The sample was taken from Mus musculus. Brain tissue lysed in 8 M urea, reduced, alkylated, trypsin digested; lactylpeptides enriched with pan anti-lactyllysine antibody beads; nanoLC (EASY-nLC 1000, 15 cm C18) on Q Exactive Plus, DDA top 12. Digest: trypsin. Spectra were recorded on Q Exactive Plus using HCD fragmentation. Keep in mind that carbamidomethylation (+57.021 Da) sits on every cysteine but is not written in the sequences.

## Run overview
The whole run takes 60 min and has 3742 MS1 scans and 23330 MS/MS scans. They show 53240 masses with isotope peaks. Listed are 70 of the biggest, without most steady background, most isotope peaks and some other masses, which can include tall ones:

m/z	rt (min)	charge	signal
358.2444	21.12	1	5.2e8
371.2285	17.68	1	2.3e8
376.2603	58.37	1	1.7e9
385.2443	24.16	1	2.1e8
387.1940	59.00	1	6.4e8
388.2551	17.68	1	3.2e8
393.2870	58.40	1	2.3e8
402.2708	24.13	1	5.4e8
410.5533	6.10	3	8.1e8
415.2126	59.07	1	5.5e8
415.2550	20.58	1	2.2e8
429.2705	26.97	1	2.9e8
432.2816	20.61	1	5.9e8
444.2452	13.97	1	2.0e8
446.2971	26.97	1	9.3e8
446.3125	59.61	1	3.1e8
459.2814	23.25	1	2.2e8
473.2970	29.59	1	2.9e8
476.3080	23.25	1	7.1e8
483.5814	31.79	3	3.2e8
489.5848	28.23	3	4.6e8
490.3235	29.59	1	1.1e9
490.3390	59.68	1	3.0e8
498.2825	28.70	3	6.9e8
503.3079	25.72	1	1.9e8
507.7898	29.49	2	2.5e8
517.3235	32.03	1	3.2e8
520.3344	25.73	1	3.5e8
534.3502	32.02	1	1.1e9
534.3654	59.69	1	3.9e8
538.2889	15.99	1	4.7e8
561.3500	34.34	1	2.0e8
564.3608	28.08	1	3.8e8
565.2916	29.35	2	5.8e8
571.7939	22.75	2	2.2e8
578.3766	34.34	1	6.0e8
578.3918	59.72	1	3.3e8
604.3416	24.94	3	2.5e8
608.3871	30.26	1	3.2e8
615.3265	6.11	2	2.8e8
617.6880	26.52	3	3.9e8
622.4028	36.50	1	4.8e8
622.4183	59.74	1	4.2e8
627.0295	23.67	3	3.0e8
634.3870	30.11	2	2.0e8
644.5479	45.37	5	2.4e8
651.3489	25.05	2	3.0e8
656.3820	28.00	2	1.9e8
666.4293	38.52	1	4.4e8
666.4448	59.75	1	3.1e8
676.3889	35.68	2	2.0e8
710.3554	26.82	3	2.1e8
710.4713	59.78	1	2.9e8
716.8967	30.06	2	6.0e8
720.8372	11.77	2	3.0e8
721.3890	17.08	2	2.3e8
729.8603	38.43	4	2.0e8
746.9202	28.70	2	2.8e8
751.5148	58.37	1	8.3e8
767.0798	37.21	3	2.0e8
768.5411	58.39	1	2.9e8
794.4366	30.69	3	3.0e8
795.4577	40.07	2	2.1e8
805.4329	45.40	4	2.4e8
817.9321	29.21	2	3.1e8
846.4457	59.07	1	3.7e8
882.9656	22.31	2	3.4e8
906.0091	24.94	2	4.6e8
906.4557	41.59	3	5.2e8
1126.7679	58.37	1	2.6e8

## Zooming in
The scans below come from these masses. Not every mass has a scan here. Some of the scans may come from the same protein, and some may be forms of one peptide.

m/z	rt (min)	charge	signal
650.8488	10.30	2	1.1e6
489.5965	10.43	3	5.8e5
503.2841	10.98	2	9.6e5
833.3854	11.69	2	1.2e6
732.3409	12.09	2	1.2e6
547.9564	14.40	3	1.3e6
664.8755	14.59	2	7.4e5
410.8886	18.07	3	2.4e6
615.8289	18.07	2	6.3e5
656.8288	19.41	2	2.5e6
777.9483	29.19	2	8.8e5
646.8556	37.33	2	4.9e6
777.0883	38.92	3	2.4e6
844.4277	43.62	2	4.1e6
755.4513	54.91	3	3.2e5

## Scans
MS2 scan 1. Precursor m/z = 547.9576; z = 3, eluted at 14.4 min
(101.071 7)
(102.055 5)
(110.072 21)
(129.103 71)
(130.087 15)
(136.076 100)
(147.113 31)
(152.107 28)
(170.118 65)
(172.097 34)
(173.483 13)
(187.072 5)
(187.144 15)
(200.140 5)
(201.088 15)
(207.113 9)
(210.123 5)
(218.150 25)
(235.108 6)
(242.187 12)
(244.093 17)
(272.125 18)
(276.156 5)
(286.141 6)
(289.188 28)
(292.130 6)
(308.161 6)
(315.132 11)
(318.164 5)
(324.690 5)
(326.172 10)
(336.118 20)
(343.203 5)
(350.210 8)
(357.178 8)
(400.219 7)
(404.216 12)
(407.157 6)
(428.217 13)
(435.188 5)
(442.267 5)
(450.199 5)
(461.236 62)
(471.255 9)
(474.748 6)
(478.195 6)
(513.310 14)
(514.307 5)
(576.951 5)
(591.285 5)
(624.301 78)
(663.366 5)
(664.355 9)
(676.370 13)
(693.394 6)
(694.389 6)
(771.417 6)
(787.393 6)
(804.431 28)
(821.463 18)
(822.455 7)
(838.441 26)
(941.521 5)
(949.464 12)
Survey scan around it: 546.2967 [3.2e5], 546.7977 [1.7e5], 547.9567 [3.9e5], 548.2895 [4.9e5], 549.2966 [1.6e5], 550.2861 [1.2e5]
Leading candidate: LKAEAYQK(+86.04)YGDAAK
Probability correct: 0.90
Alternative assignments: n/a
Protein: Flotillin-2 (Flot2, Q60634)
What each peak is: y1 = 147.113 | y2 = 218.150 | y3 = 289.188 | y4 = 404.216 | y5 = 461.236 | y6 = 624.301 | y7 = 838.441 | b2 = 242.187 | b4 = 442.267 | b5 = 513.310 | b6 = 676.370 | b7 = 804.431 | y1-H2O = 129.103 | y1-NH3 = 130.087 | y2-H2O = 200.140 | y8-NH3 = 949.464 | y8-H2O++ = 474.748 | b7-NH3 = 787.393 | internal-DA = 187.072 | internal-AE = 201.088 | internal-AY-CO = 207.113 | internal-AY = 235.108 | internal-GDA = 244.093 | internal-AEA = 272.125 | internal-YQ = 292.130 | internal-GDAA = 315.132 | internal-YGD = 336.118 | internal-KAEA = 400.219 | internal-YGDA = 407.157 | internal-AEAY = 435.188 | immonium Q = 101.071 | immonium E = 102.055 | immonium Y = 136.076

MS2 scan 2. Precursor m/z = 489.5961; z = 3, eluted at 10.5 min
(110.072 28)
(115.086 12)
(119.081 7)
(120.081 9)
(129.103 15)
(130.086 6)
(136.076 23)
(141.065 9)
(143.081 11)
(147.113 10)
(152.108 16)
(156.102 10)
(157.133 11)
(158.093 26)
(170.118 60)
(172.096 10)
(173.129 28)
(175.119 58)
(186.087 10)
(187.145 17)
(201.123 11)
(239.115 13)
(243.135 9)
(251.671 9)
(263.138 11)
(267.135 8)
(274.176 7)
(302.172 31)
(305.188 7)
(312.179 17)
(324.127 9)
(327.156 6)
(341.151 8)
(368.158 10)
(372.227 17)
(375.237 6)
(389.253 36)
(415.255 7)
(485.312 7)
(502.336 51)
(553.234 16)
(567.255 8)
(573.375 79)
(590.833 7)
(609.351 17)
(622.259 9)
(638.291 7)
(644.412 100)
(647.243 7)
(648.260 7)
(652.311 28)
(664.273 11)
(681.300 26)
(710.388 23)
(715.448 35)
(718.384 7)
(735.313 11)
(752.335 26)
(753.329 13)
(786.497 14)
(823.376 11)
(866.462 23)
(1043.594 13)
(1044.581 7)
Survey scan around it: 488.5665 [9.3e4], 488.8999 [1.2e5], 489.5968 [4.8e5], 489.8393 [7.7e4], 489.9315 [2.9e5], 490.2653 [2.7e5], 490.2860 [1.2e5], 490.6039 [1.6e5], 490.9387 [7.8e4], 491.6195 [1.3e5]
Leading candidate: NATHEQAAAALK(+86.04)R
Probability correct: 0.90
Alternative assignments: n/a
Protein: Disks large homolog 3 (Dlg3, P70175)
What each peak is: y1 = 175.119 | y2 = 389.253 | y3 = 502.336 | y3++ = 251.671 | y4 = 573.375 | y5 = 644.412 | y6 = 715.448 | y7 = 786.497 | y9 = 1043.594 | y10++ = 590.833 | b2 = 186.087 | b5 = 553.234 | b6 = 681.300 | b6++ = 341.151 | b7 = 752.335 | b8 = 823.376 | y2-NH3 = 372.227 | y3-NH3 = 485.312 | b6-NH3 = 664.273 | b7-NH3 = 735.313 | b7-NH3++ = 368.158 | a2 = 158.093 | internal-AA-CO = 115.086 | internal-AA = 143.081 | internal-TH = 239.115 | immonium H = 110.072

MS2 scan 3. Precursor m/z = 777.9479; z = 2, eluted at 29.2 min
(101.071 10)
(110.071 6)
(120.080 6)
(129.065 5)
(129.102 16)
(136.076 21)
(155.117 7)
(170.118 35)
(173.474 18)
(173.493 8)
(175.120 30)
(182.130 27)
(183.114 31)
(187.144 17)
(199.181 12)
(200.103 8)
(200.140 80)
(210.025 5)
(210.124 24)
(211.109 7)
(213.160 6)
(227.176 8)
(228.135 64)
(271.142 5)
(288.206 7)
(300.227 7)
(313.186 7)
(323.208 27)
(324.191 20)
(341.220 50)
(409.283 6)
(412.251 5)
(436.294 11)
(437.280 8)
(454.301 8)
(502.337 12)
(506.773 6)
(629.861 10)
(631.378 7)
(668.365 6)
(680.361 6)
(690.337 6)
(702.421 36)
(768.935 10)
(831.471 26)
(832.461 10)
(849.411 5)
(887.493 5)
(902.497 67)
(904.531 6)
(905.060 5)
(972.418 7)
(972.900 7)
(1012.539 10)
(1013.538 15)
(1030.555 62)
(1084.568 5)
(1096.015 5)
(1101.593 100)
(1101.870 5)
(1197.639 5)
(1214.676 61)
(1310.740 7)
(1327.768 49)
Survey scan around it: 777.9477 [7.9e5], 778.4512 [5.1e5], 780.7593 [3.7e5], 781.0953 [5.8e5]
Leading candidate: QVLLAQAEAEK(+86.04)IR
Probability correct: 0.90
Alternative assignments: n/a
Protein: Flotillin-2 (Flot2, Q60634)
What each peak is: y1 = 175.120 | y2 = 288.206 | y3 = 502.337 | y4 = 631.378 | y5 = 702.421 | y6 = 831.471 | y7 = 902.497 | y8 = 1030.555 | y9 = 1101.593 | y10 = 1214.676 | y11 = 1327.768 | b2 = 228.135 | b3 = 341.220 | b4 = 454.301 | y8-H2O = 1012.539 | y8-NH3 = 1013.538 | y8-H2O++ = 506.773 | y9-NH3 = 1084.568 | y10-NH3 = 1197.639 | y11-NH3 = 1310.740 | b2-H2O = 210.124 | b2-NH3 = 211.109 | b3-H2O = 323.208 | b3-NH3 = 324.191 | b4-H2O = 436.294 | b4-NH3 = 437.280 | a1 = 101.071 | a2 = 200.140 | prec-H2O++ = 768.935 | internal-LL-CO = 199.181 | internal-AQ = 200.103 | internal-VL = 213.160 | internal-LL = 227.176 | internal-AQA = 271.142 | internal-LAQ = 313.186

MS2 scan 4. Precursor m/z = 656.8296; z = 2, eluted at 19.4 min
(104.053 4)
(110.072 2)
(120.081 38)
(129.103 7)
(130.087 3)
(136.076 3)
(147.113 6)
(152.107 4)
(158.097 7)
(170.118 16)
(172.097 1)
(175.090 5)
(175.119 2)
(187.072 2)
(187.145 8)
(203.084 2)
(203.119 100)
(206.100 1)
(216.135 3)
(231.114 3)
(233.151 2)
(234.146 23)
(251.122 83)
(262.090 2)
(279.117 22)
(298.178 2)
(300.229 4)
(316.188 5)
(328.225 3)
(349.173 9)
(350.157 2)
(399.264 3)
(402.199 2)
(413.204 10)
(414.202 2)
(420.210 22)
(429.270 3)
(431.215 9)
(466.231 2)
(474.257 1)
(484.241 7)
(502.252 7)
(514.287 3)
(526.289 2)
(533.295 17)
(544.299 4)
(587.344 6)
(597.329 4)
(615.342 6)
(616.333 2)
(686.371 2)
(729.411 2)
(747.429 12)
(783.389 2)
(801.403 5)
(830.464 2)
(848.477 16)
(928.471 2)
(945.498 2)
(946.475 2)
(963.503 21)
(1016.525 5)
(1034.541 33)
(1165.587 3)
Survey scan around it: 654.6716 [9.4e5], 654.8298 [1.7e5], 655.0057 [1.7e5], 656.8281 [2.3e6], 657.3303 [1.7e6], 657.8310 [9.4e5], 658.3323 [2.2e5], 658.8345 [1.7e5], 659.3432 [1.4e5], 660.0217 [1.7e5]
Leading candidate: FMADTK(+86.04)IADSK
Probability correct: 0.90
Alternative assignments: n/a
Protein: Flotillin-2 (Flot2, Q60634)
What each peak is: y1 = 147.113 | y2 = 234.146 | y3 = 349.173 | y4 = 420.210 | y5 = 533.295 | y6 = 747.429 | y7 = 848.477 | y8 = 963.503 | y9 = 1034.541 | y10 = 1165.587 | b2 = 279.117 | b3 = 350.157 | y1-H2O = 129.103 | y1-NH3 = 130.087 | y2-H2O = 216.135 | y4-H2O = 402.199 | y6-H2O = 729.411 | y7-H2O = 830.464 | y8-H2O = 945.498 | y9-H2O = 1016.525 | b8-H2O = 946.475 | a2 = 251.122 | internal-MA-CO = 175.090 | internal-AD = 187.072 | internal-MA = 203.084 | internal-TK(+86.04)-H2O = 298.178 | internal-K(+86.04)I-CO = 300.229 | internal-TK(+86.04) = 316.188 | internal-K(+86.04)I = 328.225 | internal-K(+86.04)IA = 399.264 | internal-DTK(+86.04)-H2O = 413.204 | internal-TK(+86.04)I = 429.270 | internal-DTK(+86.04) = 431.215 | internal-ADTK(+86.04) = 502.252 | internal-K(+86.04)IAD = 514.287 | internal-DTK(+86.04)I = 544.299 | immonium M = 104.053 | immonium F = 120.081

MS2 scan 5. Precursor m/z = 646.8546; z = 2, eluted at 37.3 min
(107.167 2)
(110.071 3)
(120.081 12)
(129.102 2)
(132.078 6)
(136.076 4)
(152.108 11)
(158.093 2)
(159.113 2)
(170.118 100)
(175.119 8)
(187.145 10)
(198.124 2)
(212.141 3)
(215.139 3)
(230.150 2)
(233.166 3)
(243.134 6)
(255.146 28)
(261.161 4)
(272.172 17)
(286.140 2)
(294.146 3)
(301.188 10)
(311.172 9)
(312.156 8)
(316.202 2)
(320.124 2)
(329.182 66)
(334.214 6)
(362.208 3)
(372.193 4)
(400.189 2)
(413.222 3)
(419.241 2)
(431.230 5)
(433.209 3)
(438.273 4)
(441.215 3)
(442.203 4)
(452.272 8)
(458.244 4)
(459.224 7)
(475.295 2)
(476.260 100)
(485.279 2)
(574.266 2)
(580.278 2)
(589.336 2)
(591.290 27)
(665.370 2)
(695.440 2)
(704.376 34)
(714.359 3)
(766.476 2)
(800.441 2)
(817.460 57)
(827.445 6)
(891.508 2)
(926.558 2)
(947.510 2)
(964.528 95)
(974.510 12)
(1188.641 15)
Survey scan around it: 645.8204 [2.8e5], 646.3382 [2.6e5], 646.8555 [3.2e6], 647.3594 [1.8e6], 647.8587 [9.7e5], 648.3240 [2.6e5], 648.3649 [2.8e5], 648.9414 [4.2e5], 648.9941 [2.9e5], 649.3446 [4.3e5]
Leading candidate: NK(+86.04)FLIDGFPR
Probability correct: 0.90
Alternative assignments: n/a
Protein: UMP-CMP kinase (Cmpk1, Q9DBP5)
What each peak is: y1 = 175.119 | y2 = 272.172 | y3 = 419.241 | y4 = 476.260 | y5 = 591.290 | y6 = 704.376 | y8 = 964.528 | b2 = 329.182 | b4 = 589.336 | y1-NH3 = 158.093 | y2-NH3 = 255.146 | y5-NH3 = 574.266 | b2-H2O = 311.172 | b2-NH3 = 312.156 | b3-H2O = 458.244 | b3-NH3 = 459.224 | a2 = 301.188 | internal-FL-CO = 233.166 | internal-FL = 261.161 | internal-IDG = 286.140 | internal-DGF = 320.124 | internal-K(+86.04)F-CO = 334.214 | internal-K(+86.04)F = 362.208 | internal-IDGF = 433.209 | internal-K(+86.04)FL = 475.295 | immonium F = 120.081

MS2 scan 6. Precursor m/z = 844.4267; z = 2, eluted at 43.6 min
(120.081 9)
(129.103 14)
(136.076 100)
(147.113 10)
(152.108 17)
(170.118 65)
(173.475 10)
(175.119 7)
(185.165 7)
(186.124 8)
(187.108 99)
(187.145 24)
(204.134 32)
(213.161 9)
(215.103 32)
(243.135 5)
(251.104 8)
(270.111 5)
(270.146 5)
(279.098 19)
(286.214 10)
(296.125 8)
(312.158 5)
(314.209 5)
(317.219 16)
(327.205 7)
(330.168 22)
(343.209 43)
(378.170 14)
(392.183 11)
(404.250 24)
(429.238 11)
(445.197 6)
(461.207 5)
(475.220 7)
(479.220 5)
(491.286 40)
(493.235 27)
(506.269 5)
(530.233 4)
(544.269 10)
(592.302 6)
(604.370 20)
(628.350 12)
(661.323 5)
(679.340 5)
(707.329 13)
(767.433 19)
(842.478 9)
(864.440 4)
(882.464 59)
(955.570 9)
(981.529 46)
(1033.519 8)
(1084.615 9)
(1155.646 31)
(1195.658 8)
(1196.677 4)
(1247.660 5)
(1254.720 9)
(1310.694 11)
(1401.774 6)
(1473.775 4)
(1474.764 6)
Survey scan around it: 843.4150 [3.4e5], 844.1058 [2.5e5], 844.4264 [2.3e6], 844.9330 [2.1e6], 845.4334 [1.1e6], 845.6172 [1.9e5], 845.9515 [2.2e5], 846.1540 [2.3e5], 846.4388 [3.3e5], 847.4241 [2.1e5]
Leading candidate: DVYDK(+86.04)VDYLSSLGK
Probability correct: 0.90
Alternative assignments: n/a
Protein: Flotillin-2 (Flot2, Q60634)
What each peak is: y1 = 147.113 | y2 = 204.134 | y3 = 317.219 | y4 = 404.250 | y5 = 491.286 | y6 = 604.370 | y7 = 767.433 | y8 = 882.464 | y9 = 981.529 | y10 = 1195.658 | y11 = 1310.694 | y12 = 1473.775 | b2 = 215.103 | b3 = 378.170 | b5 = 707.329 | b7++ = 461.207 | y1-H2O = 129.103 | y2-H2O = 186.124 | y8-H2O = 864.440 | a2 = 187.108 | internal-YD-CO = 251.104 | internal-YD = 279.098 | internal-K(+86.04)V-CO = 286.214 | internal-K(+86.04)V = 314.209 | internal-DK(+86.04) = 330.168 | internal-DYL = 392.183 | internal-DK(+86.04)V = 429.238 | internal-VYDK(+86.04) = 592.302 | immonium Y = 136.076

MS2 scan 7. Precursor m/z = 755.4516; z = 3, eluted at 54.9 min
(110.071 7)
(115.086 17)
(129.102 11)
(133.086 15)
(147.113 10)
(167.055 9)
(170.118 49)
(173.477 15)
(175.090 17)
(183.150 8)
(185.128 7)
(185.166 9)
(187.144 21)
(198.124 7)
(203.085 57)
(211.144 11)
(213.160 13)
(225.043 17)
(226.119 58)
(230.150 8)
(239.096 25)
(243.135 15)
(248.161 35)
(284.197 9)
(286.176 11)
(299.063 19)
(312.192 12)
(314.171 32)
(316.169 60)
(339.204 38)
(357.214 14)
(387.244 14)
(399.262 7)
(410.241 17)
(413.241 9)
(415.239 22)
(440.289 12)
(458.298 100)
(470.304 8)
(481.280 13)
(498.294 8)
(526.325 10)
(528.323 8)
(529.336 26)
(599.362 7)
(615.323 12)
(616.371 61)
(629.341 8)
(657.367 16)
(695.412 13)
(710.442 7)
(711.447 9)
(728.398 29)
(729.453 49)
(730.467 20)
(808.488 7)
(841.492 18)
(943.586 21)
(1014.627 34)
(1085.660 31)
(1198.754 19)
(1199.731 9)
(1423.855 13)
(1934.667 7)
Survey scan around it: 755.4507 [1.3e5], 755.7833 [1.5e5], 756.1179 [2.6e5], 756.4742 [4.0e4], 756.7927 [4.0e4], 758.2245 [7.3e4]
Leading candidate: MALVLEALPQIAAK(+86.04)ISAPLTK
Probability correct: 0.90
Alternative assignments: n/a
Protein: Flotillin-2 (Flot2, Q60634)
What each peak is: y1 = 147.113 | y2 = 248.161 | y4 = 458.298 | y5 = 529.336 | y6 = 616.371 | y7 = 729.453 | y8 = 943.586 | y9 = 1014.627 | y10 = 1085.660 | y11 = 1198.754 | y13 = 1423.855 | b2 = 203.085 | b3 = 316.169 | b4 = 415.239 | b5 = 528.323 | b6 = 657.367 | b7 = 728.398 | b8 = 841.492 | y1-H2O = 129.102 | y2-H2O = 230.150 | y4-H2O = 440.289 | y7-H2O = 711.447 | a2 = 175.090 | a4 = 387.244 | internal-LP-CO = 183.150 | internal-AL = 185.128 | internal-LV-CO = 185.166 | internal-PQ-CO = 198.124 | internal-LP = 211.144 | internal-LV = 213.160 | internal-PQ = 226.119 | internal-LE = 243.135 | internal-ALV = 284.197 | internal-AK(+86.04) = 286.176 | internal-PLT = 312.192 | internal-LEA = 314.171 | internal-LPQ = 339.204 | internal-AAK(+86.04) = 357.214 | internal-AK(+86.04)I = 399.262 | internal-ALPQ = 410.241 | internal-VLEA = 413.241 | internal-PQIAA = 481.280 | internal-PQIAAK(+86.04) = 695.412

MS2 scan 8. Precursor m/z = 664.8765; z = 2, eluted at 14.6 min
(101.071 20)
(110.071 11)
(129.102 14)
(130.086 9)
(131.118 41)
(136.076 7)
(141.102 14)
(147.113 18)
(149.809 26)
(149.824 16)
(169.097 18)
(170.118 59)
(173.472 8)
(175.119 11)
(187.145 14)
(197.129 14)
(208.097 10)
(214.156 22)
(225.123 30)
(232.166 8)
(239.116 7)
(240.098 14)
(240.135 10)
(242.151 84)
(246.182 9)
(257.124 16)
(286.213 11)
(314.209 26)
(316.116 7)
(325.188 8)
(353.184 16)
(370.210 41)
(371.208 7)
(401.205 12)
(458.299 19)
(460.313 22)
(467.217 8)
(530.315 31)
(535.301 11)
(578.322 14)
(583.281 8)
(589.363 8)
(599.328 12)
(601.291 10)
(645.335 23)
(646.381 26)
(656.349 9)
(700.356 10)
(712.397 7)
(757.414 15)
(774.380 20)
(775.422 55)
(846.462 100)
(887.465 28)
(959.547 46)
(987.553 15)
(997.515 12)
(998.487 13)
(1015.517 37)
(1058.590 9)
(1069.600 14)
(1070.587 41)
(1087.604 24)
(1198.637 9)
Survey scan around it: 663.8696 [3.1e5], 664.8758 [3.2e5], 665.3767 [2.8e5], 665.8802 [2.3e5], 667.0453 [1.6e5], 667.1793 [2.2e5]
Leading candidate: IQQIAEGEK(+86.04)VK
Probability correct: 0.90
Alternative assignments: n/a
Protein: Flotillin-2 (Flot2, Q60634)
What each peak is: y1 = 147.113 | y2 = 246.182 | y3 = 460.313 | y4 = 589.363 | y5 = 646.381 | y6 = 775.422 | y7 = 846.462 | y8 = 959.547 | y9 = 1087.604 | b2 = 242.151 | b3 = 370.210 | y1-H2O = 129.102 | y1-NH3 = 130.086 | y6-H2O = 757.414 | y9-H2O = 1069.600 | y9-NH3 = 1070.587 | y9-H2O++ = 535.301 | y10-NH3 = 1198.637 | y10-H2O++ = 599.328 | b2-NH3 = 225.123 | b3-NH3 = 353.184 | a2 = 214.156 | internal-QQ = 257.124 | internal-K(+86.04)V-CO = 286.213 | internal-K(+86.04)V = 314.209 | internal-EGE = 316.116 | internal-GEK(+86.04) = 401.205 | immonium Q = 101.071

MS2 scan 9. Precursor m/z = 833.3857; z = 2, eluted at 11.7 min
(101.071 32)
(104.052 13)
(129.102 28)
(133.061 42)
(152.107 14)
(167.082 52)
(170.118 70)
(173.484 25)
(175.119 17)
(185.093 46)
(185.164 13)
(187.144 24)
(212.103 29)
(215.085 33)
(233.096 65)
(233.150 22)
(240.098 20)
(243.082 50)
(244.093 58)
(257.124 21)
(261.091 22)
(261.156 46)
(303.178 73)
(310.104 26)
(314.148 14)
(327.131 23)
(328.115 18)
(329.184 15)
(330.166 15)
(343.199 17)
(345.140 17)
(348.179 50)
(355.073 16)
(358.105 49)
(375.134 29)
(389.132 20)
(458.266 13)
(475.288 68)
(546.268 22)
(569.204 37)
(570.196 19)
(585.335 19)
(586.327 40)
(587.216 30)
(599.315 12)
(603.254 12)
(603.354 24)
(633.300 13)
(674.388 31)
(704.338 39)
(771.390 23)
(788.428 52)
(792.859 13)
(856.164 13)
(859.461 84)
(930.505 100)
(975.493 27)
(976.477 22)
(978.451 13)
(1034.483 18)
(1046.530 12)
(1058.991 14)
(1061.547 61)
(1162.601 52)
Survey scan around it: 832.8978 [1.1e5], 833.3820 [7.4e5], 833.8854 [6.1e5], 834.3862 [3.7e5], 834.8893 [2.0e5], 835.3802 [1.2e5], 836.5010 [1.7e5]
Leading candidate: EMDQTMAANAQK(+86.04)NK
Probability correct: 0.80
Alternative assignments: EMDQTMAANAQKNK(+86.04), probability 0.10
Too few site-determining ions to place the modification firmly.
Protein: UMP-CMP kinase (Cmpk1, Q9DBP5)
What each peak is for the first candidate: y2 = 261.156 | y3 = 475.288 | y4 = 603.354 | y5 = 674.388 | y6 = 788.428 | y7 = 859.461 | y8 = 930.505 | y9 = 1061.547 | y10 = 1162.601 | b2 = 261.091 | y1-H2O = 129.102 | y3-NH3 = 458.266 | y4-H2O = 585.335 | y4-NH3 = 586.327 | y6-NH3 = 771.390 | b2-H2O = 243.082 | b3-H2O = 358.105 | b5-H2O = 587.216 | a2 = 233.096 | internal-DQ = 244.093 | internal-AAN = 257.124 | internal-NAQ = 314.148 | internal-DQT-H2O = 327.131 | internal-K(+86.04)N = 329.184 | internal-QK(+86.04) = 343.199 | internal-DQT = 345.140 | internal-MDQ = 375.134 | immonium Q = 101.071 | immonium M = 104.052

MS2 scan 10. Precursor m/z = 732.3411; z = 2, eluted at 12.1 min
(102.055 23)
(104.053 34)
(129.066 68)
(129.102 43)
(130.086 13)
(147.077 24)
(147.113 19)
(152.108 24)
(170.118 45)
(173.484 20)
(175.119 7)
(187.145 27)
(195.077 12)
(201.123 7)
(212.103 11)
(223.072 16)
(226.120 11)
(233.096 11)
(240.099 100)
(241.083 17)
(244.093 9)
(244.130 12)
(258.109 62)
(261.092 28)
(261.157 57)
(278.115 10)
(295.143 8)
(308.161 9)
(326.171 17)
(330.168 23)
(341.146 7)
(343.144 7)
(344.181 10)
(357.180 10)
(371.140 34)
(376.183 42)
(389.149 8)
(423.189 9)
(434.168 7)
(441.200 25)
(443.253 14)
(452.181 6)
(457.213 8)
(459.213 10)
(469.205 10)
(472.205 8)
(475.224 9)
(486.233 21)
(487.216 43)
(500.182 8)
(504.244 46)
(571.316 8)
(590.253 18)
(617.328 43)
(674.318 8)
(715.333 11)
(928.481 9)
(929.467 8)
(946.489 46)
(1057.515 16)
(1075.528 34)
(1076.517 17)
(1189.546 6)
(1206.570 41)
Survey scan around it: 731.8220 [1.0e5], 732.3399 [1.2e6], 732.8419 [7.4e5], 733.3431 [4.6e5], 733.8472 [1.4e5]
Leading candidate: EQMEK(+86.04)DIQDNK
Probability correct: 0.90
Alternative assignments: n/a
Protein: Disks large homolog 3 (Dlg3, P70175)
What each peak is: y1 = 147.113 | y2 = 261.157 | y3 = 376.183 | y4 = 504.244 | y5 = 617.328 | y7 = 946.489 | y8 = 1075.528 | y9 = 1206.570 | b2 = 258.109 | b3 = 389.149 | y1-H2O = 129.102 | y1-NH3 = 130.086 | y2-NH3 = 244.130 | y4-H2O = 486.233 | y4-NH3 = 487.216 | y6-NH3 = 715.333 | y7-H2O = 928.481 | y7-NH3 = 929.467 | y8-H2O = 1057.515 | y9-NH3 = 1189.546 | b2-H2O = 240.099 | b2-NH3 = 241.083 | b3-H2O = 371.140 | b4-H2O = 500.182 | b7-NH3++ = 472.205 | a1 = 102.055 | internal-ME-CO = 233.096 | internal-QD = 244.093 | internal-ME = 261.092 | internal-EK(+86.04)-H2O = 326.171 | internal-K(+86.04)D = 330.168 | internal-EK(+86.04) = 344.181 | internal-DIQ = 357.180 | internal-EK(+86.04)D-H2O = 441.200 | internal-K(+86.04)DI = 443.253 | internal-MEK(+86.04)-H2O = 457.213 | internal-EK(+86.04)D = 459.213 | internal-MEK(+86.04) = 475.224 | internal-MEK(+86.04)D = 590.253 | immonium M = 104.053

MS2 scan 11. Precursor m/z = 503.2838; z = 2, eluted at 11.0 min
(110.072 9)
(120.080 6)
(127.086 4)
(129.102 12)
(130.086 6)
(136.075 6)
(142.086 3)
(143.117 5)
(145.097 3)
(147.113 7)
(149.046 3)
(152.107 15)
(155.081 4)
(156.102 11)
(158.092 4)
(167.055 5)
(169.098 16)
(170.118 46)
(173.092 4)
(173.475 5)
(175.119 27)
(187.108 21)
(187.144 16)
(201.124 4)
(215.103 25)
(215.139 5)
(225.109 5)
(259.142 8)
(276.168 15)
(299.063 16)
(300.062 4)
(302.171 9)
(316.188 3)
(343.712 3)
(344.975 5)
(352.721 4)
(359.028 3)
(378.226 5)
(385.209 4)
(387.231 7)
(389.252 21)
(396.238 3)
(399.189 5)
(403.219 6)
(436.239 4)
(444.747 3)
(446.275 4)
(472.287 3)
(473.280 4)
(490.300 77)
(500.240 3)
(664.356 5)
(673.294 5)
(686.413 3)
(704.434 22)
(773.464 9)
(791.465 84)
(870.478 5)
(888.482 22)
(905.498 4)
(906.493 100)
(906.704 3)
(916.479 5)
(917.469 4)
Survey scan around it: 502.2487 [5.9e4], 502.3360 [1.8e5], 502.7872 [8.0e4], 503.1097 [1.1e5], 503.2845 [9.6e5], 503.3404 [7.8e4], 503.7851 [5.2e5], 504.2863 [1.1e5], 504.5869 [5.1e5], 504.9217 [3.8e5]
Leading candidate: VDSK(+86.04)TLTR
Probability correct: 0.90
Alternative assignments: n/a
Protein: BOS complex subunit NCLN (Ncln, Q8VCM8)
What each peak is: y1 = 175.119 | y2 = 276.168 | y3 = 389.252 | y4 = 490.300 | y5 = 704.434 | y5++ = 352.721 | y6 = 791.465 | y6++ = 396.238 | y7 = 906.493 | b2 = 215.103 | y1-NH3 = 158.092 | y2-NH3 = 259.142 | y4-H2O = 472.287 | y5-H2O++ = 343.712 | y6-H2O++ = 387.231 | y7-H2O = 888.482 | y7-H2O++ = 444.747 | a2 = 187.108 | internal-TL-CO = 187.144 | internal-TL = 215.139 | internal-SK(+86.04) = 302.171 | internal-K(+86.04)T = 316.188 | internal-SK(+86.04)T-H2O = 385.209 | internal-SK(+86.04)T = 403.219

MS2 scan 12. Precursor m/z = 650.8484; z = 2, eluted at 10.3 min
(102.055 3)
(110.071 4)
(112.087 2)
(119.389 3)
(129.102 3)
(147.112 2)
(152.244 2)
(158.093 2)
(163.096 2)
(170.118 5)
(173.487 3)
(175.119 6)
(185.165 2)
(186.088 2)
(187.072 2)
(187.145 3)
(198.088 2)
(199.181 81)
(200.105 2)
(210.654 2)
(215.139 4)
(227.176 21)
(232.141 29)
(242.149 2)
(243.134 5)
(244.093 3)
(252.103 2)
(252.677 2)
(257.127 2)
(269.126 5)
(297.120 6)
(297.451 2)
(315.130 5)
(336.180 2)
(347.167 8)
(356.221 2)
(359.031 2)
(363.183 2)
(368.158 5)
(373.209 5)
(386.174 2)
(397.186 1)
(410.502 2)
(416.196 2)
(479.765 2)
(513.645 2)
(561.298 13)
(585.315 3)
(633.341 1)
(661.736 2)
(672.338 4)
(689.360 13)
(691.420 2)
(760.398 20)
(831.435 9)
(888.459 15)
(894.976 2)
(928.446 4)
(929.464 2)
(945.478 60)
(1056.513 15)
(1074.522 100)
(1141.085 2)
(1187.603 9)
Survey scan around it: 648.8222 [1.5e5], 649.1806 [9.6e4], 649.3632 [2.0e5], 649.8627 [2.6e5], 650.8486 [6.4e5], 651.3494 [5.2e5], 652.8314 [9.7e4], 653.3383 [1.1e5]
Leading candidate: IIEGGAAQK(+86.04)DGR
Probability correct: 0.90
Alternative assignments: n/a
Protein: Disks large homolog 3 (Dlg3, P70175)
What each peak is: y1 = 175.119 | y2 = 232.141 | y3 = 347.167 | y4 = 561.298 | y5 = 689.360 | y6 = 760.398 | y7 = 831.435 | y8 = 888.459 | y9 = 945.478 | y10 = 1074.522 | y11 = 1187.603 | b2 = 227.176 | b3 = 356.221 | y1-NH3 = 158.093 | y5-NH3 = 672.338 | y9-NH3 = 928.446 | y10-H2O = 1056.513 | a2 = 199.181 | internal-GGA = 186.088 | internal-EG = 187.072 | internal-AQ = 200.105 | internal-IE-CO = 215.139 | internal-IE = 243.134 | internal-EGG = 244.093 | internal-GGAA = 257.127 | internal-EGGA = 315.130 | immonium E = 102.055 | immonium R-NH3 = 112.087

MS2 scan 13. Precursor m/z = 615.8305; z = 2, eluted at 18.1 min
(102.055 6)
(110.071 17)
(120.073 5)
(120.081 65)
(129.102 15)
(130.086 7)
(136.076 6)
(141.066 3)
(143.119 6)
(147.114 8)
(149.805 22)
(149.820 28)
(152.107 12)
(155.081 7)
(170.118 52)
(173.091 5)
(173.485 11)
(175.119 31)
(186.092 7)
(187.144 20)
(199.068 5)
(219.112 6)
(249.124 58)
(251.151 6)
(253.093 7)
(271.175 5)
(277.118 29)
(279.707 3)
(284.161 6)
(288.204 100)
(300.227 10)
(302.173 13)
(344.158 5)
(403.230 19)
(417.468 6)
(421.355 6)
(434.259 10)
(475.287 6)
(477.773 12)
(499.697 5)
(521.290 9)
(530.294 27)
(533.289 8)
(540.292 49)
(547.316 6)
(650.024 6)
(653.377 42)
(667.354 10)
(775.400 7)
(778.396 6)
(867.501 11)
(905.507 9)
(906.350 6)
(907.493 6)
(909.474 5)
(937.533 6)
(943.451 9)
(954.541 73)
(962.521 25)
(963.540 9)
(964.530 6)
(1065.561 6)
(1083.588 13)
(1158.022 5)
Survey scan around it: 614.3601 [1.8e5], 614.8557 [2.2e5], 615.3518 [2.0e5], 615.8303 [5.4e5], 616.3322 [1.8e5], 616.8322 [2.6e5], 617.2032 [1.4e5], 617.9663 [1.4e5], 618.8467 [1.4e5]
Leading candidate: FESK(+86.04)IHDLR
Probability correct: 0.90
Alternative assignments: n/a
Protein: Disks large homolog 3 (Dlg3, P70175)
What each peak is: y1 = 175.119 | y2 = 288.204 | y3 = 403.230 | y4 = 540.292 | y5 = 653.377 | y6 = 867.501 | y6++ = 434.259 | y7 = 954.541 | y7++ = 477.773 | y8 = 1083.588 | b2 = 277.118 | b7 = 943.451 | y2-NH3 = 271.175 | y8-H2O = 1065.561 | y8-H2O++ = 533.289 | a2 = 249.124 | internal-IH = 251.151 | internal-HD = 253.093 | internal-SK(+86.04)-H2O = 284.161 | internal-SK(+86.04) = 302.173 | immonium E = 102.055 | immonium H = 110.071 | immonium F = 120.081

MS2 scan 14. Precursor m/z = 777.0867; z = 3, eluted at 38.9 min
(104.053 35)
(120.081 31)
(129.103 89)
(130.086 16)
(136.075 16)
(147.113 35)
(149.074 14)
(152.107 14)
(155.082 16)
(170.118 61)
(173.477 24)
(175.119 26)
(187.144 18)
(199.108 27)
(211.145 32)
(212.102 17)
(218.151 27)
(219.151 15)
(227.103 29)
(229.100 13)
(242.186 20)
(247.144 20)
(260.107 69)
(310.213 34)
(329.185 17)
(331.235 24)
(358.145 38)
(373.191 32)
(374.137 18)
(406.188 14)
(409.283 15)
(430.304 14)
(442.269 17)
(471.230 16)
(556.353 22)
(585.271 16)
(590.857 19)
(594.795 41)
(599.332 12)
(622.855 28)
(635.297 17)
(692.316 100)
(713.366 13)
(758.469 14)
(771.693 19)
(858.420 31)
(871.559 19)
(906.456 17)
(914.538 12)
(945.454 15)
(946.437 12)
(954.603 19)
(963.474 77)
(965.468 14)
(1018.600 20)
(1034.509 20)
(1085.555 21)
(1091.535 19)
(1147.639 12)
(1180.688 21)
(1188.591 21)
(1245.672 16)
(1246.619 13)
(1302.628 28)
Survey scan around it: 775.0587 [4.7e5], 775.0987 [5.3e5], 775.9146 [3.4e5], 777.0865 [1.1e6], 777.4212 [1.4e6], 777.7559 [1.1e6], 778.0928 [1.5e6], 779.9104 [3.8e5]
Leading candidate: MKPLVVFVLGGPGAGK(+86.04)GTQCAR
Probability correct: 0.90
Alternative assignments: n/a
Protein: UMP-CMP kinase (Cmpk1, Q9DBP5)
What each peak is: y1 = 175.119 | y3 = 406.188 | y5 = 635.297 | y6 = 692.316 | y7 = 906.456 | y8 = 963.474 | y9 = 1034.509 | y10 = 1091.535 | y11 = 1188.591 | y11++ = 594.795 | y13 = 1302.628 | y8-H2O = 945.454 | y8-NH3 = 946.437 | internal-GGP = 212.102 | internal-PLV = 310.213 | internal-GK(+86.04)G = 329.185 | internal-PLVV = 409.283 | internal-PLVVF = 556.353 | immonium M = 104.053 | immonium F = 120.081

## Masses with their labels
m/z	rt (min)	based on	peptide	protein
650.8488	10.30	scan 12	IIEGGAAQK(+86.04)DGR	Dlg3
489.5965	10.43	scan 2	NATHEQAAAALK(+86.04)R	Dlg3
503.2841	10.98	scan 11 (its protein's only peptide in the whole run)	VDSK(+86.04)TLTR	Ncln (rests on one peptide)
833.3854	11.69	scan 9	EMDQTMAANAQK(+86.04)NK (site uncertain)	Cmpk1
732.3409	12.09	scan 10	EQMEK(+86.04)DIQDNK	Dlg3
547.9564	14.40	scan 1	LKAEAYQK(+86.04)YGDAAK	Flot2
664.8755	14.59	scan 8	IQQIAEGEK(+86.04)VK	Flot2
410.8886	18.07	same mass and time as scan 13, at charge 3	FESK(+86.04)IHDLR	Dlg3
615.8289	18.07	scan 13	FESK(+86.04)IHDLR	Dlg3
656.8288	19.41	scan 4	FMADTK(+86.04)IADSK	Flot2
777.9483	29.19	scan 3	QVLLAQAEAEK(+86.04)IR	Flot2
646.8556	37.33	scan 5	NK(+86.04)FLIDGFPR	Cmpk1
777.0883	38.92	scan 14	MKPLVVFVLGGPGAGK(+86.04)GTQCAR	Cmpk1
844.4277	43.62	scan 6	DVYDK(+86.04)VDYLSSLGK	Flot2
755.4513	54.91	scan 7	MALVLEALPQIAAK(+86.04)ISAPLTK	Flot2

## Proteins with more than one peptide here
- Scans 1, 3, 4, 6, 7 and 8: 6 peptides of Flotillin-2 (Flot2, Q60634). These scans cover residues 156-169, 206-216, 297-320 and 343-377 of its 428 residues.
- Scans 2, 10, 12 and 13: 4 peptides of Disks large homolog 3 (Dlg3, P70175). These scans cover residues 278-289, 460-472, 491-499 and 712-722 of its 849 residues.
- Scans 5, 9 and 14: 3 peptides of UMP-CMP kinase (Cmpk1, Q9DBP5). These scans cover residues 1-22 and 75-96 of its 196 residues.